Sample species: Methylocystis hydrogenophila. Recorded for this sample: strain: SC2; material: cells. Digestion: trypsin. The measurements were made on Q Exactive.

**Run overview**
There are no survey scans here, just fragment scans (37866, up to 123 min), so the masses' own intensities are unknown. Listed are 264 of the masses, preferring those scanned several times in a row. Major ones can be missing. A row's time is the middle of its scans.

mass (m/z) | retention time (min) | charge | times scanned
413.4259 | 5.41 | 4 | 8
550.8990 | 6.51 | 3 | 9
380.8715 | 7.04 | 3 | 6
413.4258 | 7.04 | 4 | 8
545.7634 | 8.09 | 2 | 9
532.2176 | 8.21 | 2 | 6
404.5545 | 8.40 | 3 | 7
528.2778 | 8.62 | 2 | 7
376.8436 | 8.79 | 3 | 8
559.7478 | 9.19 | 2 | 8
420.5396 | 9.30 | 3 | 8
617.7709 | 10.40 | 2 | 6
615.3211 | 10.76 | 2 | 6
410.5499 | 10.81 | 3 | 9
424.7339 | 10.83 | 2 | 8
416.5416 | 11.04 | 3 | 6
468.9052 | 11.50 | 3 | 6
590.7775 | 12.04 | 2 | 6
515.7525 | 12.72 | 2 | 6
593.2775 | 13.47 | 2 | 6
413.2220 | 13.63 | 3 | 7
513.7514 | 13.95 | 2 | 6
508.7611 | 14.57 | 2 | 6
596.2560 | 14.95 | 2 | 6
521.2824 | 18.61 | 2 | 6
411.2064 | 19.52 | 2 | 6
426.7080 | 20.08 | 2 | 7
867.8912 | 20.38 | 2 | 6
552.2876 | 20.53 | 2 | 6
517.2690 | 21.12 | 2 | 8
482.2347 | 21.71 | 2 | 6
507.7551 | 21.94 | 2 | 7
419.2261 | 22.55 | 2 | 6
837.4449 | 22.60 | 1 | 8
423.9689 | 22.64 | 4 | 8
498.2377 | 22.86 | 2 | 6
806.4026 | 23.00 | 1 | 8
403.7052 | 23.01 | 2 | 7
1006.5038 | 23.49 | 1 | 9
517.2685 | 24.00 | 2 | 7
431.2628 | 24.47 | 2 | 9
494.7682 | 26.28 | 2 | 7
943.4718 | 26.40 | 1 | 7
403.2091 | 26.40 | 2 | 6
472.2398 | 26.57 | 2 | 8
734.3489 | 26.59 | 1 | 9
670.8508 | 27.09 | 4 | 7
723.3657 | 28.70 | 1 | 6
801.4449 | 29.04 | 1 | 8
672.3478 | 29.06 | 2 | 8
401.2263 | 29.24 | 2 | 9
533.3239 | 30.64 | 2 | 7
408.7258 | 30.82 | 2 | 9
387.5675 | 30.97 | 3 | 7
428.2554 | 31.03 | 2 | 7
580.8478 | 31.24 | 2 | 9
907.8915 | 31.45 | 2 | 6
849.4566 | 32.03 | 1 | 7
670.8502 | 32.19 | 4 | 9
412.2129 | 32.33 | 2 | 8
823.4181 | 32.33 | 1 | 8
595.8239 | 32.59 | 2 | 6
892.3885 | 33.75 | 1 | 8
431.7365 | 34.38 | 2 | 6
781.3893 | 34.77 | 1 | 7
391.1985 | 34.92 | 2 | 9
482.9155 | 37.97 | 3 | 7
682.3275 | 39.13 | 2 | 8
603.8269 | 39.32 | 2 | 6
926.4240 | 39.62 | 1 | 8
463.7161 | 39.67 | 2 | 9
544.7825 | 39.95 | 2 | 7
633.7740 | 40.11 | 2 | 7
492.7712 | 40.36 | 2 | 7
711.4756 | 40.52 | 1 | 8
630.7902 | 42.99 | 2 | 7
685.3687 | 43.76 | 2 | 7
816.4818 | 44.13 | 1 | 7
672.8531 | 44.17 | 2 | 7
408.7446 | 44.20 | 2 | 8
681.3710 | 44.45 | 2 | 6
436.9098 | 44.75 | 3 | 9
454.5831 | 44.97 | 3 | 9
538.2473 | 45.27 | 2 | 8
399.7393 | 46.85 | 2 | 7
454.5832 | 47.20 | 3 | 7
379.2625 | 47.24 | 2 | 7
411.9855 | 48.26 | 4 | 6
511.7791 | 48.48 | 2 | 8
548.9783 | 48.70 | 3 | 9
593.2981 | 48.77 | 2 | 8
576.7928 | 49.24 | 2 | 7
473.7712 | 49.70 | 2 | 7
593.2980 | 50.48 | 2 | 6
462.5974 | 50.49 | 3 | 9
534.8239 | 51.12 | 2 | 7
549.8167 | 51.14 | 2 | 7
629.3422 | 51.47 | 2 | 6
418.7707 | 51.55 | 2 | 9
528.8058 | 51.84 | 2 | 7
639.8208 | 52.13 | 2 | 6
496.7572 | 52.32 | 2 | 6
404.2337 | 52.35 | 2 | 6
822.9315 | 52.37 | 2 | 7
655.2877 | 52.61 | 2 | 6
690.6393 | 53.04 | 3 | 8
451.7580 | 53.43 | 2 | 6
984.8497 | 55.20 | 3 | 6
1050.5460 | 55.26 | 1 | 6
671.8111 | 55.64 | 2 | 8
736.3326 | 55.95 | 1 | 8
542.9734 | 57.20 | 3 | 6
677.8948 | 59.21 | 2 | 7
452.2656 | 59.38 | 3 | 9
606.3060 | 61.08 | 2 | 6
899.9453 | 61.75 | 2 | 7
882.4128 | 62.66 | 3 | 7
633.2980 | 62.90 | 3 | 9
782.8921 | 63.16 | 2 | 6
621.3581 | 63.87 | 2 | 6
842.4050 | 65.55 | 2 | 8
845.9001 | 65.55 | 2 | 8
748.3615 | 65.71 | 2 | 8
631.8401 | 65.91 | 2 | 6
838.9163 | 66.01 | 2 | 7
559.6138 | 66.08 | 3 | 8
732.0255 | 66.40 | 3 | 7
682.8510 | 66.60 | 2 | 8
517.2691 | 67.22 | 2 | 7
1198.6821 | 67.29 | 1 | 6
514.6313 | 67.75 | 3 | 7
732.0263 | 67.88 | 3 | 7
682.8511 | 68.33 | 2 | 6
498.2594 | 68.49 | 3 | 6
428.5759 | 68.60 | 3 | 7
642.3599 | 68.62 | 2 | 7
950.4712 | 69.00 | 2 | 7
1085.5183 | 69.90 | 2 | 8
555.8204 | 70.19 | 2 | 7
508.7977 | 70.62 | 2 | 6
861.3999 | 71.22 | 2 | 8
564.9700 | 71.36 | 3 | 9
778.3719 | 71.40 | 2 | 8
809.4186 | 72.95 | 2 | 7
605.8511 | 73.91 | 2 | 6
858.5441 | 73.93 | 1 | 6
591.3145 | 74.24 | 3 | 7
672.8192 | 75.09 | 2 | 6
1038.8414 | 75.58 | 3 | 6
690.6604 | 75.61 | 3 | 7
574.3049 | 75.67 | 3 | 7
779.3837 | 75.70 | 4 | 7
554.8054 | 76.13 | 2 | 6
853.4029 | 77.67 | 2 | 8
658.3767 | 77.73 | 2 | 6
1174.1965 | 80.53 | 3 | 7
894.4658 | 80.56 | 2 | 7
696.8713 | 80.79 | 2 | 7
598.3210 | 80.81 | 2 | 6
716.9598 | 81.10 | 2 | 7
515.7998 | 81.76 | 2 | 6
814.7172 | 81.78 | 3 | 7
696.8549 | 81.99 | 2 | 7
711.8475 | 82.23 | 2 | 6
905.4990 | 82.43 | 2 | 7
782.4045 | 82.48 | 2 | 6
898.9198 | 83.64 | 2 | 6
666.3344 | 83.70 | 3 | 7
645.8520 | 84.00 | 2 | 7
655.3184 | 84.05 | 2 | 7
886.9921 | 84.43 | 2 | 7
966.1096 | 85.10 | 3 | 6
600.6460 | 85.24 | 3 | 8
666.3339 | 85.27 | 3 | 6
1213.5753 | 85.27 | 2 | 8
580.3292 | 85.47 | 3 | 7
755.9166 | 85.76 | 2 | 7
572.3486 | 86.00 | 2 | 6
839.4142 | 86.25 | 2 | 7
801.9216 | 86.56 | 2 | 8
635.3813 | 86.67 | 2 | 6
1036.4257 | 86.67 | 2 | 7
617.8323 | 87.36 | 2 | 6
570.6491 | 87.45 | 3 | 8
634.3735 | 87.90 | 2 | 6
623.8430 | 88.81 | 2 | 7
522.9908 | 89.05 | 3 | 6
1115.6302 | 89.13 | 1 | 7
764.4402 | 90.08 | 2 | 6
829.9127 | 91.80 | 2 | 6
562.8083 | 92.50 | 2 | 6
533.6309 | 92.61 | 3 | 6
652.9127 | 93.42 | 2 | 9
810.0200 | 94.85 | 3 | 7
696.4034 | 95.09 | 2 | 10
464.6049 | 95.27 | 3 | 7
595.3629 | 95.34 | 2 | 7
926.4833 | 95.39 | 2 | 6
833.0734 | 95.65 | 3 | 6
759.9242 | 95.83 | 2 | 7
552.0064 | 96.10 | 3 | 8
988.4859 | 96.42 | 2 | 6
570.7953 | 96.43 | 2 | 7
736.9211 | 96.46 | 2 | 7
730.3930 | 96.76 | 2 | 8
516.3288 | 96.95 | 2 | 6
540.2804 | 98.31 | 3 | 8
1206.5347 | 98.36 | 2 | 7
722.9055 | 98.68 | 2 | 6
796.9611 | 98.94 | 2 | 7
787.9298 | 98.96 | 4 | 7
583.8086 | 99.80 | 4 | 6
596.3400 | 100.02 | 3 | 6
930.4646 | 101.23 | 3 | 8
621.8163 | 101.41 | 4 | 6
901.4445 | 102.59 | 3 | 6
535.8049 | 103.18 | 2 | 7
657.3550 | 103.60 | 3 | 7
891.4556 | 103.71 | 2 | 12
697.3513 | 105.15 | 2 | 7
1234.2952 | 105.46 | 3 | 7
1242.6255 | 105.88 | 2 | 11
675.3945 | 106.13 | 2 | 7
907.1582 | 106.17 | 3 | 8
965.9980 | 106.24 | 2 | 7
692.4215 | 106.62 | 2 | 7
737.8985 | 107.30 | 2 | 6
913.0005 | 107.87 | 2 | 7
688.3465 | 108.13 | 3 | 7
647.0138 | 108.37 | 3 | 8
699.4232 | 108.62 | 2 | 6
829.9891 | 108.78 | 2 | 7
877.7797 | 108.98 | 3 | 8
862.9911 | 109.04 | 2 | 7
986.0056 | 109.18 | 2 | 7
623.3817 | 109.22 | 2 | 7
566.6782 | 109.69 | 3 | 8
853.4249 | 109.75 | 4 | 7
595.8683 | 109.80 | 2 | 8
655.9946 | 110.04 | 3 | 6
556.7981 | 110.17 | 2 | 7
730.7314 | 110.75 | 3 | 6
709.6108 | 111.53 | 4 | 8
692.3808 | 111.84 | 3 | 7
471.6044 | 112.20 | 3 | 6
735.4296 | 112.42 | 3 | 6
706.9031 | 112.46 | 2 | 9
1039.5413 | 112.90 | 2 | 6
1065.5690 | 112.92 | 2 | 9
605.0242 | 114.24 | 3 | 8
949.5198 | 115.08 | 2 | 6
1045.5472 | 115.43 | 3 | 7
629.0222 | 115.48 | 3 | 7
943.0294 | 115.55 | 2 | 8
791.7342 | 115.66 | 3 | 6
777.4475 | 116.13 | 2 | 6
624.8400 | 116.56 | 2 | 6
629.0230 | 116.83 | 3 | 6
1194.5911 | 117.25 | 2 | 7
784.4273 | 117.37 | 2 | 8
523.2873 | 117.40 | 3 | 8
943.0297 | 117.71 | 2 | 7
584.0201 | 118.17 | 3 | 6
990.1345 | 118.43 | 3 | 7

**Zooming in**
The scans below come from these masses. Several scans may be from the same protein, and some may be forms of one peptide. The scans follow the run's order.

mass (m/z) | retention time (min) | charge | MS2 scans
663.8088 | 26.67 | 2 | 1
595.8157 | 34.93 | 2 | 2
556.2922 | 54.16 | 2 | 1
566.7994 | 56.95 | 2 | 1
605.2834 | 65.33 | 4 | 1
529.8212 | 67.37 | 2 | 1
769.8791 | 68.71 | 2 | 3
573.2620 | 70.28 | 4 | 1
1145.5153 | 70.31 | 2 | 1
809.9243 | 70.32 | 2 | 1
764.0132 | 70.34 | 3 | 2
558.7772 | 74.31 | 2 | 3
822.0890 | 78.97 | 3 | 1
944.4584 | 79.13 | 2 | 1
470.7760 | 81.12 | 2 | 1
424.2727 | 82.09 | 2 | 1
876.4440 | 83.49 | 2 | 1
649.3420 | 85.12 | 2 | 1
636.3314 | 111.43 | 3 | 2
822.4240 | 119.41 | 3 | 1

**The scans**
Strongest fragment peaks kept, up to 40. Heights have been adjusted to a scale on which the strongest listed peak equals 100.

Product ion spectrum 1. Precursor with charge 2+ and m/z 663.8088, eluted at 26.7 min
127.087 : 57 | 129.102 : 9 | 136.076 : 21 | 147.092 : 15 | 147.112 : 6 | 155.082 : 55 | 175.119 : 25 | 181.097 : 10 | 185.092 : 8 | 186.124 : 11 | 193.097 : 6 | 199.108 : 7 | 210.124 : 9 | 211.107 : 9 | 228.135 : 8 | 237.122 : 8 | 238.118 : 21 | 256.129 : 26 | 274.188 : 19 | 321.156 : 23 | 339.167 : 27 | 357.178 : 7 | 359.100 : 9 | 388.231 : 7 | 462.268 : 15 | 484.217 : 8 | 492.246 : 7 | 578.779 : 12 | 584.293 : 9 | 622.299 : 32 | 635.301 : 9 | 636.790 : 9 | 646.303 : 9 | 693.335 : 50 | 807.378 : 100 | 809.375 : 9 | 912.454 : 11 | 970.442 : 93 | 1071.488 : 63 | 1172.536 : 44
Peptide matches:
1) GPTTYNAC[Carbamidomethyl]STVR	near certain, 99%
From: Uptake hydrogenase small subunit (EHO51_17475, A0A3G8MA28, Methylocystis rosea)
Assigned peaks:
  127.09 a2
  136.08 imm(Y)
  155.08 b2
  175.12 y1
  181.10 internal-PT-H2O
  199.11 internal-PT
  228.14 a3
  238.12 b3-H2O
  256.13 b3
  274.19 y2
  339.17 b4-H2O
  357.18 b4
  462.27 y4
  622.30 y5
  635.30 y11 2+
  693.34 y6
  807.38 y7
  970.44 y8
  1071.49 y9
  1172.54 y10

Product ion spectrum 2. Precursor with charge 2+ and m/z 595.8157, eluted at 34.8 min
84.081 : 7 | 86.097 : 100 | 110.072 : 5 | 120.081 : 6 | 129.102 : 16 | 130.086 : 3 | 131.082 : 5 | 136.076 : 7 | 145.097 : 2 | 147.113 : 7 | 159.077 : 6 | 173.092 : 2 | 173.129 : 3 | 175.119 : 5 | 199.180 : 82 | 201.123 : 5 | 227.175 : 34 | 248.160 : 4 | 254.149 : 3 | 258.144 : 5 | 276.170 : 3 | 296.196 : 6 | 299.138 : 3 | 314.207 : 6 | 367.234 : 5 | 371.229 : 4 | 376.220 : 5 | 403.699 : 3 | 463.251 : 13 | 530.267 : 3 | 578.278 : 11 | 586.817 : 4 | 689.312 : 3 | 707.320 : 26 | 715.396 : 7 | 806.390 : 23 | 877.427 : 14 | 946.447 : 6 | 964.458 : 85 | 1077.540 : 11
Peptide matches:
1) ILSAVEDSGATK	near certain, 99%
From: thioredoxin-dependent peroxiredoxin (F7D13_13020, A0ABX6EJC1, Methylocystis rosea)
Assigned peaks:
  84.08 imm(K-NH3)
  86.10 imm(L/I)
  129.10 y1-H2O
  130.09 y1-NH3
  131.08 internal-SA-CO
  145.10 internal-AT-CO
  147.11 y1
  159.08 internal-SA
  173.09 internal-AT
  173.13 internal-LS-CO
  199.18 a2
  201.12 internal-LS
  227.18 b2
  248.16 y2
  258.14 internal-SAV
  296.20 b3-H2O
  314.21 b3
  367.23 b4-H2O
  371.23 internal-LSAV
  376.22 y4
  403.70 y8 2+
  463.25 y5
  530.27 y11-H2O 2+
  578.28 y6
  586.82 precursor-H2O 2+
  689.31 y7-H2O
  707.32 y7
  806.39 y8
  877.43 y9
  946.45 y10-H2O
  964.46 y10
  1077.54 y11

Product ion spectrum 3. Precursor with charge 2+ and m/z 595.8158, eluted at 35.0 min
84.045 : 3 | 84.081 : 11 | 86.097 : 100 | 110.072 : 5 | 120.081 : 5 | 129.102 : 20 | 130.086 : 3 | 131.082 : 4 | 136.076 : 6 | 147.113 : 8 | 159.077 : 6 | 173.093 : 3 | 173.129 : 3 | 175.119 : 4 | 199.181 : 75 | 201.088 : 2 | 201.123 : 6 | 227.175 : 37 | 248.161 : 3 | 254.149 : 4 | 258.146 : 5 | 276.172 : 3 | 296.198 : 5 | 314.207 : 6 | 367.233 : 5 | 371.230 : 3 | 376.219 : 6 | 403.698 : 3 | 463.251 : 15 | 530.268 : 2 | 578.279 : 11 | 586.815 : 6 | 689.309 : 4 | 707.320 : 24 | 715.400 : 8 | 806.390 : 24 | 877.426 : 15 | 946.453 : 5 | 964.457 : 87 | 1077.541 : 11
The same precursor as scan 2 and at about the same time. Recurring here: that scan's y5, y6, y7, y8, y8 2+, y9, y10 and y11.
Peptide matches:
1) ILSAVEDSGATK	near certain, 99%
From: thioredoxin-dependent peroxiredoxin (F7D13_13020, A0ABX6EJC1, Methylocystis rosea)
Assigned peaks:
  84.05 imm(E-H2O)
  84.08 imm(K-NH3)
  86.10 imm(L/I)
  129.10 y1-H2O
  130.09 y1-NH3
  131.08 internal-SA-CO
  147.11 y1
  159.08 internal-SA
  173.09 internal-AT
  173.13 internal-LS-CO
  199.18 a2
  201.12 internal-LS
  227.18 b2
  248.16 y2
  258.15 internal-SAV
  296.20 b3-H2O
  314.21 b3
  367.23 b4-H2O
  371.23 internal-LSAV
  376.22 y4
  403.70 y8 2+
  463.25 y5
  530.27 y11-H2O 2+
  578.28 y6
  586.82 precursor-H2O 2+
  689.31 y7-H2O
  707.32 y7
  806.39 y8
  877.43 y9
  946.45 y10-H2O
  964.46 y10
  1077.54 y11

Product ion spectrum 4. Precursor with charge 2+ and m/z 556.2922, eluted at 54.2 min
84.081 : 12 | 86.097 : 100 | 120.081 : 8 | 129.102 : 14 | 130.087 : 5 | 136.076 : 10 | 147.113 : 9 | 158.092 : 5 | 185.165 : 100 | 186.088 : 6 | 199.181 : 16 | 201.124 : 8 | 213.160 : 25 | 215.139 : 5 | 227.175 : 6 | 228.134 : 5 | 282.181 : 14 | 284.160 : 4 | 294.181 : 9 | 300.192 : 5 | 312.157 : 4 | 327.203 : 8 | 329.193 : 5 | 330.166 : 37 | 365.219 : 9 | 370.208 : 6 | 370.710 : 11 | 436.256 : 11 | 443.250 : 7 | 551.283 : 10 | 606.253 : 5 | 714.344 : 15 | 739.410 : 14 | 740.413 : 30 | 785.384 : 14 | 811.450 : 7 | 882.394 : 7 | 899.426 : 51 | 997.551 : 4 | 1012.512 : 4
Peptide matches:
1) VINAYDAAFK	near certain, 99%
From: thioredoxin-dependent peroxiredoxin (F7D13_13020, A0ABX6EJC1, Methylocystis rosea)
Assigned peaks:
  84.08 imm(K-NH3)
  86.10 imm(L/I)
  120.08 imm(F)
  129.10 y1-H2O
  130.09 y1-NH3
  136.08 imm(Y)
  147.11 y1
  158.09 internal-NA-CO
  185.17 a2
  186.09 internal-NA
  213.16 b2
  228.13 internal-IN
  294.18 y2
  327.20 b3
  365.22 y3
  436.26 y4
  551.28 y5
  714.34 y6
  785.38 y7
  882.39 y8-NH3
  899.43 y8
  1012.51 y9

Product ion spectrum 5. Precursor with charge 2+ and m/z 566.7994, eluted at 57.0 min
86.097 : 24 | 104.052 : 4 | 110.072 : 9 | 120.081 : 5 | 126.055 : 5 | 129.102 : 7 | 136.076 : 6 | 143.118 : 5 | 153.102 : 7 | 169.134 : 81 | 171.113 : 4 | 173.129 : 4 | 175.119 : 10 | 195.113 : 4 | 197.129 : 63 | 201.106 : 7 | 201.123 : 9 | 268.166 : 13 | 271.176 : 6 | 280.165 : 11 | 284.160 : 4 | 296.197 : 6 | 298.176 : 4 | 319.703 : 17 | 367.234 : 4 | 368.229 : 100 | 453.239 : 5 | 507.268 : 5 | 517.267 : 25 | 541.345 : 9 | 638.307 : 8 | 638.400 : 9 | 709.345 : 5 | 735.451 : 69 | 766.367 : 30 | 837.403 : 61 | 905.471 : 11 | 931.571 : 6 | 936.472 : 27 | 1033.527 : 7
Peptide matches:
1) VPVAGAMFANR	near certain, 99%
From: thioredoxin-dependent peroxiredoxin (F7D13_13020, A0ABX6EJC1, Methylocystis rosea)
Assigned peaks:
  104.05 imm(M)
  120.08 imm(F)
  143.12 internal-VA-CO
  169.13 a2
  171.11 internal-VA
  175.12 y1
  197.13 b2
  268.17 internal-PVA
  296.20 b3
  367.23 b4
  507.27 y4
  517.27 y10 2+
  638.31 y5
  709.35 y6
  766.37 y7
  837.40 y8
  936.47 y9
  1033.53 y10

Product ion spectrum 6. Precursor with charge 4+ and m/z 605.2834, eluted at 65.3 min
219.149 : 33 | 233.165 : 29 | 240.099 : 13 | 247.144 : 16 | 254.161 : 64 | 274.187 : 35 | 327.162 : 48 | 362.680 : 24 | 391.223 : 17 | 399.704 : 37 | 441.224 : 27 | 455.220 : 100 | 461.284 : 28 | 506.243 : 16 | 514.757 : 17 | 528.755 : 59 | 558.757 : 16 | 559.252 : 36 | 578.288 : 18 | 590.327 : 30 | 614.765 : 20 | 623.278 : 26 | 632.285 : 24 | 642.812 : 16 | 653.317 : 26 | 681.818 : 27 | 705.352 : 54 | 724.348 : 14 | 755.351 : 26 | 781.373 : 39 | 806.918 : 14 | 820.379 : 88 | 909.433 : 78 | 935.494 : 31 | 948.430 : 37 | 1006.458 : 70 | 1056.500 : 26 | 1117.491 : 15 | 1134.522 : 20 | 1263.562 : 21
Peptide matches:
1) RPHFDAGQFVEQWDDESARK	near certain, 99%
From: Uptake hydrogenase small subunit (EHO51_17475, A0A3G8MA28, Methylocystis rosea)
Assigned peaks:
  219.15 internal-FV-CO
  247.14 internal-FV
  254.16 b2
  327.16 b5 2+
  362.68 b6 2+
  391.22 b3
  455.22 b8 2+
  461.28 y4
  528.76 b9 2+
  558.76 y9-H2O 2+
  559.25 y9-NH3 2+
  578.29 b10 2+
  590.33 y5
  623.28 y10-H2O 2+
  632.29 y10 2+
  642.81 b11 2+
  653.32 b5
  681.82 y11 2+
  705.35 y6
  724.35 b6
  755.35 y12 2+
  781.37 b7
  820.38 y7
  909.43 b8
  1006.46 y8
  1056.50 b9
  1117.49 y9-NH3
  1134.52 y9
  1263.56 y10

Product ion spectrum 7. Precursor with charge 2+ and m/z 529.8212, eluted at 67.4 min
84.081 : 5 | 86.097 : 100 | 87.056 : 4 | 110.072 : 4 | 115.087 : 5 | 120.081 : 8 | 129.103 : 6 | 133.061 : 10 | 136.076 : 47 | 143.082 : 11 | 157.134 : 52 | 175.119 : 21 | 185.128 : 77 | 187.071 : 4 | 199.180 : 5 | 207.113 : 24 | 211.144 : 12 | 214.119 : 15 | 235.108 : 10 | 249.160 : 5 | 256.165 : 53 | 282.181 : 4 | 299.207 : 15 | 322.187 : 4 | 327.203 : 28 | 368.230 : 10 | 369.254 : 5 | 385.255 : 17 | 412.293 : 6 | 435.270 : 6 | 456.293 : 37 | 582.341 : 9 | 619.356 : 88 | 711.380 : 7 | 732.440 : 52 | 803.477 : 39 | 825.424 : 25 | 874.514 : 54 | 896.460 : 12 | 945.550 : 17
Peptide matches:
1) LAAALYAPLR	near certain, 99%
From: DUF302 domain-containing protein (F7D13_08140, A0ABX6ELC6, Methylocystis rosea)
Assigned peaks:
  86.10 imm(L/I)
  115.09 internal-AA-CO
  136.08 imm(Y)
  143.08 internal-AA
  157.13 a2
  175.12 y1
  185.13 b2
  211.14 internal-PL
  214.12 internal-AAA
  256.17 b3
  282.18 internal-APL
  299.21 a4
  327.20 b4
  368.23 y3-NH3
  385.26 y3
  456.29 y4
  619.36 y5
  732.44 y6
  803.48 y7
  874.51 y8
  945.55 y9
Another precursor seems to contribute: YANEFIFR, 2+, precursor 530.26. Ions: b2 235.11, y2 322.19, y3 435.27, y4 582.34, y5 711.38, y6 825.42, y7 896.46

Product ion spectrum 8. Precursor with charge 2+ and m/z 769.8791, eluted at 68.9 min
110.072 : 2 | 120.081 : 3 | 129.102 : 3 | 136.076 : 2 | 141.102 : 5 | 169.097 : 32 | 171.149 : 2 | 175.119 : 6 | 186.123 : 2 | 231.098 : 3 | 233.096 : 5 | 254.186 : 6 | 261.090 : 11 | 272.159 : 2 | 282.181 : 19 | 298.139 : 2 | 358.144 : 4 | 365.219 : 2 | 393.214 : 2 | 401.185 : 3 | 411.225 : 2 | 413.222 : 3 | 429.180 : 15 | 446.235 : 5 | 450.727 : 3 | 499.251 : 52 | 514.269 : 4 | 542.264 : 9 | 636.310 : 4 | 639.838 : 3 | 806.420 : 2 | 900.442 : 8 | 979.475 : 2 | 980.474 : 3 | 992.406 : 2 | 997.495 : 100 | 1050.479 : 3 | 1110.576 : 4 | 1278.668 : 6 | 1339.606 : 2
Peptide matches:
1) MEPAIPPIEDGAE[Methyl]R	likely, 80%
From: Group III truncated hemoglobin (EHO51_16520, A0A3G8M894, Methylocystis rosea), if the peptide is right
Assigned peaks:
  141.10 internal-PA-CO
  169.10 internal-PA
  175.12 y1
  233.10 a2
  261.09 b2
  282.18 internal-PAI
  298.14 internal-EPA
  358.14 b3
  401.19 a4
  411.23 internal-EPAI
  429.18 b4
  446.24 y4
  450.73 y8 2+
  499.25 y9 2+
  514.27 a5
  542.26 b5
  639.84 y12 2+
  900.44 y8
  980.47 y9-NH3
  997.50 y9
  1110.58 y10
  1278.67 y12

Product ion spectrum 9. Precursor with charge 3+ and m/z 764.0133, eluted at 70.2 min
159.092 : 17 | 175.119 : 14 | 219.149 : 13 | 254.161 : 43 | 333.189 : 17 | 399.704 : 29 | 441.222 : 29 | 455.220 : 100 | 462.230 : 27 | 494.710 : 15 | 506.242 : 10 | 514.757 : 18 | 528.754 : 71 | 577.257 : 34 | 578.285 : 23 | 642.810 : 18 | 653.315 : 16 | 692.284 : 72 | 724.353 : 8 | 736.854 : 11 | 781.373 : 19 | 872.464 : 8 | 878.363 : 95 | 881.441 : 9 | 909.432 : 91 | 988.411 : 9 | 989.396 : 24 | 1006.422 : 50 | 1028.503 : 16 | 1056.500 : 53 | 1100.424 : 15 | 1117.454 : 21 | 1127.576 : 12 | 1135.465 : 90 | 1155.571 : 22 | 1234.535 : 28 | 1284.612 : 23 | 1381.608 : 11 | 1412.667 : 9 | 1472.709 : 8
Relative to scan 6, the neutral mass is about 128.09 Da lighter. Shared peaks include scan 6's b6, b7, b8, b8 2+, b9, b9 2+, b10 2+ and b11 2+. Moved by the same mass: scan 6's y4 to 333.19 (y3 here), y5 to 462.23 (y4 here), y6 to 577.26 (y5 here), y7 to 692.28 (y6 here), y8 to 878.36 (y7 here).
Peptide matches:
1) RPHFDAGQFVEQWDDESAR	near certain, 99%
From: Uptake hydrogenase small subunit (EHO51_17475, A0A3G8MA28, Methylocystis rosea)
Assigned peaks:
  159.09 imm(W)
  175.12 y1
  254.16 b2
  333.19 y3
  455.22 b8 2+
  462.23 y4
  494.71 y8-H2O 2+
  528.75 b9 2+
  577.26 y5
  578.29 b10 2+
  642.81 b11 2+
  653.32 b5
  692.28 y6
  724.35 b6
  781.37 b7
  878.36 y7
  881.44 a8
  909.43 b8
  988.41 y8-H2O
  989.40 y8-NH3
  1006.42 y8
  1028.50 a9
  1056.50 b9
  1117.45 y9-H2O
  1127.58 a10
  1135.47 y9
  1155.57 b10
  1234.54 y10
  1284.61 b11
  1381.61 y11
  1412.67 b12

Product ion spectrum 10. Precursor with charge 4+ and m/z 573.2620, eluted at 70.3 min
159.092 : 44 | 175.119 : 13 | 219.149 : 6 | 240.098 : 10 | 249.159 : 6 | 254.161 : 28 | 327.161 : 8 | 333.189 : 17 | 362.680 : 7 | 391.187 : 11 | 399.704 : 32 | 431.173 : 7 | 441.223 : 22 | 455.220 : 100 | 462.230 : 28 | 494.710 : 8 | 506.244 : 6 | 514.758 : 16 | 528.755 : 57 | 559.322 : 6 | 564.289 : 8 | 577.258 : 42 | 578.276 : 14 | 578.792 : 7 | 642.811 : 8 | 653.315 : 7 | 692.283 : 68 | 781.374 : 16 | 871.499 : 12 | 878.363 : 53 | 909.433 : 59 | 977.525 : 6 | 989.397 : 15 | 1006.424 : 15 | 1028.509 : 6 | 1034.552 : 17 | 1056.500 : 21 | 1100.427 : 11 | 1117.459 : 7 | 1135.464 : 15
Same neutral mass as scan 9, in a different charge state and at about the same time. The peaks in common include that scan's y1, y3, y4, y5, y6, y7, y8 and y9.
Peptide matches:
1) RPHFDAGQFVEQWDDESAR	near certain, 99%
From: Uptake hydrogenase small subunit (EHO51_17475, A0A3G8MA28, Methylocystis rosea)
Assigned peaks:
  159.09 imm(W)
  175.12 y1
  254.16 b2
  327.16 b5 2+
  333.19 y3
  362.68 b6 2+
  391.19 b7 2+
  431.17 y7-NH3 2+
  455.22 b8 2+
  462.23 y4
  494.71 y8-H2O 2+
  528.76 b9 2+
  577.26 y5
  642.81 b11 2+
  653.32 b5
  692.28 y6
  781.37 b7
  878.36 y7
  909.43 b8
  989.40 y8-NH3
  1006.42 y8
  1028.51 a9
  1056.50 b9
  1117.46 y9-H2O
  1135.46 y9

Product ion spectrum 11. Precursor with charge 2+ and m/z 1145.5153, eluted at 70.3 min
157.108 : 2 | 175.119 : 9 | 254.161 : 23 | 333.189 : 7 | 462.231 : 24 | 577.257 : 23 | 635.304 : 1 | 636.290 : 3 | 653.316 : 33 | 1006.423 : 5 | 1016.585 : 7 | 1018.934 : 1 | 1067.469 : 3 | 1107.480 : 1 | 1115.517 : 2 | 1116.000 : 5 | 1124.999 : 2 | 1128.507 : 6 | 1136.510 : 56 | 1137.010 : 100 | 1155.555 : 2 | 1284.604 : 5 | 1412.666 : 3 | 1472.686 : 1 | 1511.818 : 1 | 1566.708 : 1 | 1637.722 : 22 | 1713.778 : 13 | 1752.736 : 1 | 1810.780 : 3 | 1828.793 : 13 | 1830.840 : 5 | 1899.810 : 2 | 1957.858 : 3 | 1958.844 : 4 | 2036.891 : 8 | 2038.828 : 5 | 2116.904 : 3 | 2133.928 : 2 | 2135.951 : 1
Same neutral mass as scan 9, at another charge and at about the same time. Recurring here: that scan's b10, b11, b12, y1, y3, y4, y5 and y8.
Peptide matches:
1) RPHFDAGQFVEQWDDESAR	near certain, 99%
From: Uptake hydrogenase small subunit (EHO51_17475, A0A3G8MA28, Methylocystis rosea)
Assigned peaks:
  157.11 y1-H2O
  175.12 y1
  254.16 b2
  333.19 y3
  462.23 y4
  577.26 y5
  635.30 b5-H2O
  636.29 b5-NH3
  653.32 b5
  1006.42 y8
  1018.93 y17 2+
  1067.47 y18 2+
  1136.51 precursor-H2O 2+
  1137.01 precursor-NH3 2+
  1155.56 b10
  1284.60 b11
  1412.67 b12
  1637.72 y14
  1713.78 b14
  1752.74 y15
  1810.78 b15-H2O
  1828.79 b15
  1899.81 y16
  1957.86 b16
  1958.84 b16 isotope
  2036.89 y17
  2116.90 y18-NH3
  2133.93 y18

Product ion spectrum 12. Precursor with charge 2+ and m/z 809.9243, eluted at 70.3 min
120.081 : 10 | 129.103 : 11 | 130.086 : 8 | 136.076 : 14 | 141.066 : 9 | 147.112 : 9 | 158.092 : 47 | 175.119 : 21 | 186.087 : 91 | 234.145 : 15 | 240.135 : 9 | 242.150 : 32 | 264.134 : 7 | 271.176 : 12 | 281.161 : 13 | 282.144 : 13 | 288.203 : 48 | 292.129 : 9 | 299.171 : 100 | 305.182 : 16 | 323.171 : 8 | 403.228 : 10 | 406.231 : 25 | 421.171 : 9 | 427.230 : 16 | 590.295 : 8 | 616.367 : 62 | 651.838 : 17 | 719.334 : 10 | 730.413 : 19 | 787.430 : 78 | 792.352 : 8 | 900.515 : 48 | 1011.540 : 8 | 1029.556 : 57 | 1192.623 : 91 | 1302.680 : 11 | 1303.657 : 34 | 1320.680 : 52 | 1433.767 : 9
Peptide matches:
1) NAIQYEIGNPLTASK	near certain, 99%
From: DUF302 domain-containing protein (F7D13_08140, A0ABX6ELC6, Methylocystis rosea)
Assigned peaks:
  129.10 y1-H2O
  130.09 y1-NH3
  136.08 imm(Y)
  147.11 y1
  158.09 a2
  186.09 b2
  234.15 y2
  242.15 internal-IQ
  264.13 internal-QY-CO
  271.18 a3
  281.16 b3-H2O
  282.14 b3-NH3
  292.13 internal-QY
  299.17 b3
  305.18 y3
  406.23 y4
  421.17 internal-QYE
  427.23 b4
  590.30 b5
  616.37 y6
  651.84 y12-H2O 2+
  719.33 b6
  730.41 y7
  787.43 y8
  900.52 y9
  1011.54 y10-H2O
  1029.56 y10
  1192.62 y11
  1302.68 y12-H2O
  1303.66 y12-NH3
  1320.68 y12
  1433.77 y13

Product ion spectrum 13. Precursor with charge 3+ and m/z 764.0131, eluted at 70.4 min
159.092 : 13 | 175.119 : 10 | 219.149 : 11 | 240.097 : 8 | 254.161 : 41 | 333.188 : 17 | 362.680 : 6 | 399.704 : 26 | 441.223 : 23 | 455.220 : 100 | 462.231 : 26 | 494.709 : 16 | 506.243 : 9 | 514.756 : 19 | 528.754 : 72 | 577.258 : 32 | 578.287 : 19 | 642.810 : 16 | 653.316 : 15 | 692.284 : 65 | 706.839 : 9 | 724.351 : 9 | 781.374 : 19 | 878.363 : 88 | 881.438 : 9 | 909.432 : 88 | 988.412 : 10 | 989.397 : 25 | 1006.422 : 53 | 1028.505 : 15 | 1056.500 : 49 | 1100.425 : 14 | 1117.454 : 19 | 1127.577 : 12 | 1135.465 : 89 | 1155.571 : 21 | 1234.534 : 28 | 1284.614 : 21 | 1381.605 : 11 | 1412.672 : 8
The same precursor as scan 9 and at about the same time. The peaks in common include that scan's y4, y5, y6, y7, y8, y9, y10 and y11.
Peptide matches:
1) RPHFDAGQFVEQWDDESAR	near certain, 99%
From: Uptake hydrogenase small subunit (EHO51_17475, A0A3G8MA28, Methylocystis rosea)
Assigned peaks:
  159.09 imm(W)
  175.12 y1
  254.16 b2
  333.19 y3
  362.68 b6 2+
  455.22 b8 2+
  462.23 y4
  494.71 y8-H2O 2+
  528.75 b9 2+
  577.26 y5
  578.29 b10 2+
  642.81 b11 2+
  653.32 b5
  692.28 y6
  706.84 b12 2+
  724.35 b6
  781.37 b7
  878.36 y7
  881.44 a8
  909.43 b8
  988.41 y8-H2O
  989.40 y8-NH3
  1006.42 y8
  1028.51 a9
  1056.50 b9
  1117.45 y9-H2O
  1127.58 a10
  1135.47 y9
  1155.57 b10
  1234.53 y10
  1284.61 b11
  1381.61 y11
  1412.67 b12

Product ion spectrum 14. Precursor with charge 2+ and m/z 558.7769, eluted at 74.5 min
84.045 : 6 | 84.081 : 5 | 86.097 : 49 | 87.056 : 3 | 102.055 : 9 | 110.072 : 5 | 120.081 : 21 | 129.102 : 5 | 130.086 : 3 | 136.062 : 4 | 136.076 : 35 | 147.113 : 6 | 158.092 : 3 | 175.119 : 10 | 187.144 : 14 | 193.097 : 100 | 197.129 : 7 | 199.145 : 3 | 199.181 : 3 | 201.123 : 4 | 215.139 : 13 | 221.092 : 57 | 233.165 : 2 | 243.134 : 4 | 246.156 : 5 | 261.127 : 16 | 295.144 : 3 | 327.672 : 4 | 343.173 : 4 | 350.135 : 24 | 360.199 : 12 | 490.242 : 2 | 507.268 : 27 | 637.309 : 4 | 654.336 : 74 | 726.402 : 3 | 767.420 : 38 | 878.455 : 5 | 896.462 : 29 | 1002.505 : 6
Peptide matches:
1) GYEIFFNAR	near certain, 99%
From: Lipoprotein (F7D13_09175, A0ABX6EHF1, Methylocystis rosea)
Assigned peaks:
  84.05 imm(E-H2O)
  86.10 imm(L/I)
  87.06 imm(N)
  102.06 imm(E)
  120.08 imm(F)
  136.08 imm(Y)
  158.09 y1-NH3
  175.12 y1
  193.10 a2
  215.14 internal-EI-CO
  221.09 b2
  243.13 internal-EI
  246.16 y2
  295.14 internal-FF
  327.67 y5 2+
  343.17 y3-NH3
  350.14 b3
  360.20 y3
  490.24 y4-NH3
  507.27 y4
  637.31 y5-NH3
  654.34 y5
  767.42 y6
  878.46 y7-H2O
  896.46 y7

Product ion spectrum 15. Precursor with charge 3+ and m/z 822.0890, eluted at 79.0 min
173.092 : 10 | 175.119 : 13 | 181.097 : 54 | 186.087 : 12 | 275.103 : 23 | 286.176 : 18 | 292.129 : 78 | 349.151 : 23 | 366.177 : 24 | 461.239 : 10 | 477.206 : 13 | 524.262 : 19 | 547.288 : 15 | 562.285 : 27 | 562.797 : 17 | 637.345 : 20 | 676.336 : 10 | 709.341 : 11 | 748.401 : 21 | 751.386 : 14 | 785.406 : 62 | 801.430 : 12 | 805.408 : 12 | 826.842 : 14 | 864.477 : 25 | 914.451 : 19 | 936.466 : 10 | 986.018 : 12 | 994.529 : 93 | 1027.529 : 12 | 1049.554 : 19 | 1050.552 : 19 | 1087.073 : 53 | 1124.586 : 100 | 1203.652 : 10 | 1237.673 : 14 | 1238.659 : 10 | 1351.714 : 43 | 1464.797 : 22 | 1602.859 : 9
Peptide matches:
1) YQGQPFAAHINLPIEPQHFTR	near certain, 99%
From: Group III truncated hemoglobin (EHO51_16520, A0A3G8M894, Methylocystis rosea)
Assigned peaks:
  175.12 y1
  186.09 internal-QG
  275.10 b2-NH3
  292.13 b2
  349.15 b3
  477.21 b4
  524.26 internal-PFAAH
  562.80 y9 2+
  637.35 internal-PFAAHI
  785.41 y6
  801.43 y13 2+
  914.45 y7
  986.02 y17-NH3 2+
  994.53 y17 2+
  1027.53 y8
  1049.55 y18-H2O 2+
  1087.07 y19 2+
  1124.59 y9
  1237.67 y10
  1351.71 y11
  1464.80 y12

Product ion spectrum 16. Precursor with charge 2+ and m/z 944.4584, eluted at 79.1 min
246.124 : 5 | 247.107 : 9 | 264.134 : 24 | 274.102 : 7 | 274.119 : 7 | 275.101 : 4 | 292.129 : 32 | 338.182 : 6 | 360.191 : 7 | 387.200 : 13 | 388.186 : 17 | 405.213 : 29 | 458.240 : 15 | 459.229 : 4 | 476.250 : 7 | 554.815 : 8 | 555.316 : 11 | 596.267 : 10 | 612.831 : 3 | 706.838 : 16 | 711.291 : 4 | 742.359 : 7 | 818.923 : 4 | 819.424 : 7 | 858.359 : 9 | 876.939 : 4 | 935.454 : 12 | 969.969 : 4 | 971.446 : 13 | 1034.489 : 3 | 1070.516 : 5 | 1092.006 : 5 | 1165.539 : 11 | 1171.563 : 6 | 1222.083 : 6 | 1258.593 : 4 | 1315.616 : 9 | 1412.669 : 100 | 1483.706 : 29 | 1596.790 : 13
Peptide matches:
1) QYIAPGSTVLFDEEYR	near certain, 99%
From: Lipoprotein (F7D13_09175, A0ABX6EHF1, Methylocystis rosea)
Assigned peaks:
  264.13 a2
  274.12 b2-H2O
  275.10 b2-NH3
  292.13 b2
  338.18 y2
  387.20 b3-H2O
  388.19 b3-NH3
  405.21 b3
  458.24 b4-H2O
  476.25 b4
  555.32 internal-PGSTVL
  596.27 y4
  706.84 y12 2+
  711.29 y5
  742.36 y13 2+
  858.36 y6
  935.45 precursor-H2O 2+
  971.45 y7
  1070.52 y8
  1171.56 y9
  1258.59 y10
  1315.62 y11
  1412.67 y12
  1483.71 y13
  1596.79 y14

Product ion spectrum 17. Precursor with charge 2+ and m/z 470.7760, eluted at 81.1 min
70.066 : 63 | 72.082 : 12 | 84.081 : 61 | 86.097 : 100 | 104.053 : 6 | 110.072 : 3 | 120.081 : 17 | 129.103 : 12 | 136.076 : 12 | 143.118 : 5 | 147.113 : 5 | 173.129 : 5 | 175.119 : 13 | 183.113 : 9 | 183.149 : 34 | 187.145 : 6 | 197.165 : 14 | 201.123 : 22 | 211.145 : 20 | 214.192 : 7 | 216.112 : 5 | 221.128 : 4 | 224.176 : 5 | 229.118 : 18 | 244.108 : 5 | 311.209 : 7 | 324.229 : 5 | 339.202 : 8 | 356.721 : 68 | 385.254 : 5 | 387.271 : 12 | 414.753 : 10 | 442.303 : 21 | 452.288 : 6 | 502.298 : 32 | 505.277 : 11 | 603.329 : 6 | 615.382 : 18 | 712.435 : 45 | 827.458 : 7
Peptide matches:
1) LDPILVDR	toss-up, 50%
2) LDPLLVDR	toss-up, 50%
From: DNA mismatch repair protein MutL (mutL, A0A9W6GR13, Methylocystis echinoides)
Assigned peaks (top candidate):
  70.07 imm(P)
  72.08 imm(V)
  86.10 imm(L/I)
  175.12 y1
  183.15 internal-PI-CO
  201.12 a2
  211.15 internal-PI
  229.12 b2
  324.23 internal-PIL
  356.72 y6 2+
  502.30 y4
  615.38 y5
  712.44 y6
  827.46 y7

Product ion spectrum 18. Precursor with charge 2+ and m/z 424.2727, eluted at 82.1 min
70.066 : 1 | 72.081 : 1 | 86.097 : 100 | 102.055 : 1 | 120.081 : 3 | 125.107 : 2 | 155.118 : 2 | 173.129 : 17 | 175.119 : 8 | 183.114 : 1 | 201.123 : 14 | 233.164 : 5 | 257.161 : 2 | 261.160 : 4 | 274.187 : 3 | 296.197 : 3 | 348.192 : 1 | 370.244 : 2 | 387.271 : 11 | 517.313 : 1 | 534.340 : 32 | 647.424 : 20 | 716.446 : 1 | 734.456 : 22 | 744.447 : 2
Peptide matches:
1) LSIFLVR	near certain, 99%
From: DUF302 domain-containing protein (F7D13_08140, A0ABX6ELC6, Methylocystis rosea)
Assigned peaks:
  72.08 imm(V)
  86.10 imm(L/I)
  120.08 imm(F)
  173.13 a2
  175.12 y1
  183.11 b2-H2O
  201.12 b2
  233.16 internal-IF-CO
  257.16 y2-NH3
  261.16 internal-IF
  274.19 y2
  296.20 b3-H2O
  348.19 internal-SIF
  370.24 y3-NH3
  387.27 y3
  517.31 y4-NH3
  534.34 y4
  647.42 y5
  716.45 y6-H2O
  734.46 y6

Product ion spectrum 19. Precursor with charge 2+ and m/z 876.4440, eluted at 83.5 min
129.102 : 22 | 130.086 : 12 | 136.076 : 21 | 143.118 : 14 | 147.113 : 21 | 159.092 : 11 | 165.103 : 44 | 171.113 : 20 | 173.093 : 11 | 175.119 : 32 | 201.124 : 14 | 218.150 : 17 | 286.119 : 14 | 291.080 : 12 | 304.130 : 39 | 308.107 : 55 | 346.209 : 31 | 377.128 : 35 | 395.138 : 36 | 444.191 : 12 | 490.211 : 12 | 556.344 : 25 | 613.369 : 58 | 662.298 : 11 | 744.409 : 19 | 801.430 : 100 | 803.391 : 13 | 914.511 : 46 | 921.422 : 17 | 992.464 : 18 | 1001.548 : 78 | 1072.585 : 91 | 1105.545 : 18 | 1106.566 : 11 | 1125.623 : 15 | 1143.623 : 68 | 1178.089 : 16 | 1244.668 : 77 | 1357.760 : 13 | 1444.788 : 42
Peptide matches:
1) FC[Carbamidomethyl]SLTAASLGMGPIGAAK	near certain, 99%
From: Uptake hydrogenase small subunit (EHO51_17475, A0A3G8MA28, Methylocystis rosea)
Assigned peaks:
  129.10 y1-H2O
  130.09 y1-NH3
  143.12 internal-LG-CO
  147.11 y1
  171.11 internal-LG
  173.09 internal-TA
  201.12 y2-NH3
  218.15 y2
  308.11 b2
  346.21 y4
  377.13 b3-H2O
  395.14 b3
  490.21 b4-H2O
  556.34 y6
  613.37 y7
  662.30 b6-H2O
  744.41 y8
  801.43 y9
  914.51 y10
  1001.55 y11
  1072.59 y12
  1143.62 y13
  1244.67 y14
  1357.76 y15
  1444.79 y16

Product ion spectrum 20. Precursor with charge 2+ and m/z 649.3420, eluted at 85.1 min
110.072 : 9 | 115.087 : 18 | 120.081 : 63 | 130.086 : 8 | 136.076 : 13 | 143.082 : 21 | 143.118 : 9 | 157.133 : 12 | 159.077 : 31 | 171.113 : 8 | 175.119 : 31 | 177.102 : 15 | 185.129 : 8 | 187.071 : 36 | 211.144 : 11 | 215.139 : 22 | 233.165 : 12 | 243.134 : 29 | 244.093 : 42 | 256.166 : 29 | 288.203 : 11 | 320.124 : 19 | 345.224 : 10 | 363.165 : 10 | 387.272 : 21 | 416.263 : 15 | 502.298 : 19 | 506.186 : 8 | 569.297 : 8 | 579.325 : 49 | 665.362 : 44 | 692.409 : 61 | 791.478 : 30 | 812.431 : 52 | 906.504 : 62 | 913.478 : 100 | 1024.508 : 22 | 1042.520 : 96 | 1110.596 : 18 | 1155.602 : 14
Peptide matches:
1) AAIETFYDVIR	near certain, 99%
From: Uptake hydrogenase small subunit (EHO51_17475, A0A3G8MA28, Methylocystis rosea)
Assigned peaks:
  115.09 a2
  120.08 imm(F)
  136.08 imm(Y)
  143.08 b2
  157.13 internal-AI-CO
  175.12 y1
  185.13 internal-AI
  215.14 internal-IE-CO
  243.13 internal-IE
  256.17 b3
  288.20 y2
  387.27 y3
  502.30 y4
  569.30 y9-H2O 2+
  665.36 y5
  812.43 y6
  913.48 y7
  1024.51 y8-H2O
  1042.52 y8
  1155.60 y9
Another precursor seems to contribute: DAGFDVIYAGIR, 2+, precursor 648.83. Ions: b2 187.07, b3 244.09, y3 345.22, y4 416.26, b5 506.19, y5 579.33, y6 692.41, y7 791.48, y8 906.50, y10 1110.60

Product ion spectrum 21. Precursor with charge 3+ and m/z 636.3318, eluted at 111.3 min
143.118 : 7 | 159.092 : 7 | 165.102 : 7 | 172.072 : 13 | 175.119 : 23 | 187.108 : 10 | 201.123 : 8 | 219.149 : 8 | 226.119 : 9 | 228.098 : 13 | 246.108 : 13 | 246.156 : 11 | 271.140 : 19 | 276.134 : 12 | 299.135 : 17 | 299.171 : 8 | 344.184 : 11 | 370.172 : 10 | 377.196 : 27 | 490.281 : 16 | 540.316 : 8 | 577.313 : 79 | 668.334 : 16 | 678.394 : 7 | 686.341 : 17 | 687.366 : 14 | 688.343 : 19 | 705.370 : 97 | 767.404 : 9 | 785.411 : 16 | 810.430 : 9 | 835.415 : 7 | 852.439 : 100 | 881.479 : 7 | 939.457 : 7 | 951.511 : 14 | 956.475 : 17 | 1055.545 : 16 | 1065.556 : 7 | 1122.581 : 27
Peptide matches: none found

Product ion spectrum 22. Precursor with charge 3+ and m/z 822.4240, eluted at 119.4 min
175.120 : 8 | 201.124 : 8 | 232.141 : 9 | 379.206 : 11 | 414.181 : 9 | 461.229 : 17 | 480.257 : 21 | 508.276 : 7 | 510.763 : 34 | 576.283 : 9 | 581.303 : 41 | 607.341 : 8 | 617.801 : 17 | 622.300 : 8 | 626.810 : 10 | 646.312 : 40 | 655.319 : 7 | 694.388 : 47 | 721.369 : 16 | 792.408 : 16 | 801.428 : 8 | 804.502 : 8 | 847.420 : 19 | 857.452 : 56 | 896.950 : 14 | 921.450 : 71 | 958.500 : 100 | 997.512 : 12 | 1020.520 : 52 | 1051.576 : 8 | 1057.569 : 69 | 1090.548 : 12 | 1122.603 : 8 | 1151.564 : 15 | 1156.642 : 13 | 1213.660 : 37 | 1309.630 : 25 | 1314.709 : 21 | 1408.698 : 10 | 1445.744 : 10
Peptide matches:
1) VPGC[Carbamidomethyl]PPIAEVMTGVVTYITTFGR	very likely, 90%
2) PVGC[Carbamidomethyl]PPIAEVMTGVVTYITTFGR	long shot, 10%
From: Uptake hydrogenase small subunit (EHO51_17475, A0A3G8MA28, Methylocystis rosea)
Assigned peaks (top candidate):
  175.12 y1
  201.12 internal-VT
  232.14 y2
  379.21 y3
  414.18 b4
  480.26 y4
  508.28 internal-PPIAE
  581.30 y5
  622.30 internal-PGC[Carbamidomethyl]PPI
  694.39 y6
  721.37 b7
  792.41 b8
  857.45 y7
  921.45 b9
  958.50 y8
  1020.52 b10
  1057.57 y9
  1151.56 b11
  1156.64 y10
  1213.66 y11
  1309.63 b13
  1314.71 y12
  1408.70 b14
  1445.74 y13

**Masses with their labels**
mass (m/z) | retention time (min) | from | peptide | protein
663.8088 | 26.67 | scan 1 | GPTTYNAC[Carbamidomethyl]STVR | Uptake hydrogenase small subunit (A0A3G8MA28)
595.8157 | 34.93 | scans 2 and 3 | ILSAVEDSGATK | thioredoxin-dependent peroxiredoxin (A0ABX6EJC1)
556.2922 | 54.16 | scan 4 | VINAYDAAFK | thioredoxin-dependent peroxiredoxin (A0ABX6EJC1)
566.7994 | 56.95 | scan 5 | VPVAGAMFANR | thioredoxin-dependent peroxiredoxin (A0ABX6EJC1)
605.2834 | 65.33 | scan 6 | RPHFDAGQFVEQWDDESARK | Uptake hydrogenase small subunit (A0A3G8MA28)
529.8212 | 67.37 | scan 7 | LAAALYAPLR | DUF302 domain-containing protein (A0ABX6ELC6)
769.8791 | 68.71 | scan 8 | MEPAIPPIEDGAE[Methyl]R (uncertain) | Group III truncated hemoglobin (A0A3G8M894), if the peptide is right
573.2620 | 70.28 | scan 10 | RPHFDAGQFVEQWDDESAR | Uptake hydrogenase small subunit (A0A3G8MA28)
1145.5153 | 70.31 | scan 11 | RPHFDAGQFVEQWDDESAR | Uptake hydrogenase small subunit (A0A3G8MA28)
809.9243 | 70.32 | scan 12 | NAIQYEIGNPLTASK | DUF302 domain-containing protein (A0ABX6ELC6)
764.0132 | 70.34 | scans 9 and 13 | RPHFDAGQFVEQWDDESAR | Uptake hydrogenase small subunit (A0A3G8MA28)
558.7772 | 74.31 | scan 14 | GYEIFFNAR | Lipoprotein (A0ABX6EHF1)
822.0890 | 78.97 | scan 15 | YQGQPFAAHINLPIEPQHFTR | Group III truncated hemoglobin (A0A3G8M894)
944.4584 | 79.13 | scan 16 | QYIAPGSTVLFDEEYR | Lipoprotein (A0ABX6EHF1)
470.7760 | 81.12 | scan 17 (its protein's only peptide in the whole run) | LDPILVDR (I or L uncertain) | mutL (rests on one peptide)
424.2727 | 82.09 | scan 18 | LSIFLVR | DUF302 domain-containing protein (A0ABX6ELC6)
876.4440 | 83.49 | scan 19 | FC[Carbamidomethyl]SLTAASLGMGPIGAAK | Uptake hydrogenase small subunit (A0A3G8MA28)
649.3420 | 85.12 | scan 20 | AAIETFYDVIR | Uptake hydrogenase small subunit (A0A3G8MA28)
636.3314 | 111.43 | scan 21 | no label | -
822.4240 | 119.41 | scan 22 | VPGC[Carbamidomethyl]PPIAEVMTGVVTYITTFGR | Uptake hydrogenase small subunit (A0A3G8MA28)

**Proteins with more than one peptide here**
- Scans 1, 6, 9, 10, 11, 13, 19, 20 and 22: 6 peptides of Uptake hydrogenase small subunit (EHO51_17475, A0A3G8MA28, Methylocystis rosea). These scans cover residues 2-12, 24-41, 191-213, 238-257 and 268-279 of its 360 residues.
- Scans 2, 3, 4 and 5: 3 peptides of thioredoxin-dependent peroxiredoxin (F7D13_13020, A0ABX6EJC1, Methylocystis rosea). These scans cover residues 121-141 and 152-163 of its 181 residues.
- Scans 7, 12 and 18: 3 peptides of DUF302 domain-containing protein (F7D13_08140, A0ABX6ELC6, Methylocystis rosea). These scans cover residues 64-70, 84-98 and 104-113 of its 163 residues.
- Scans 14 and 16: 2 peptides of Lipoprotein (F7D13_09175, A0ABX6EHF1, Methylocystis rosea). These scans cover residues 75-83 and 125-140 of its 159 residues.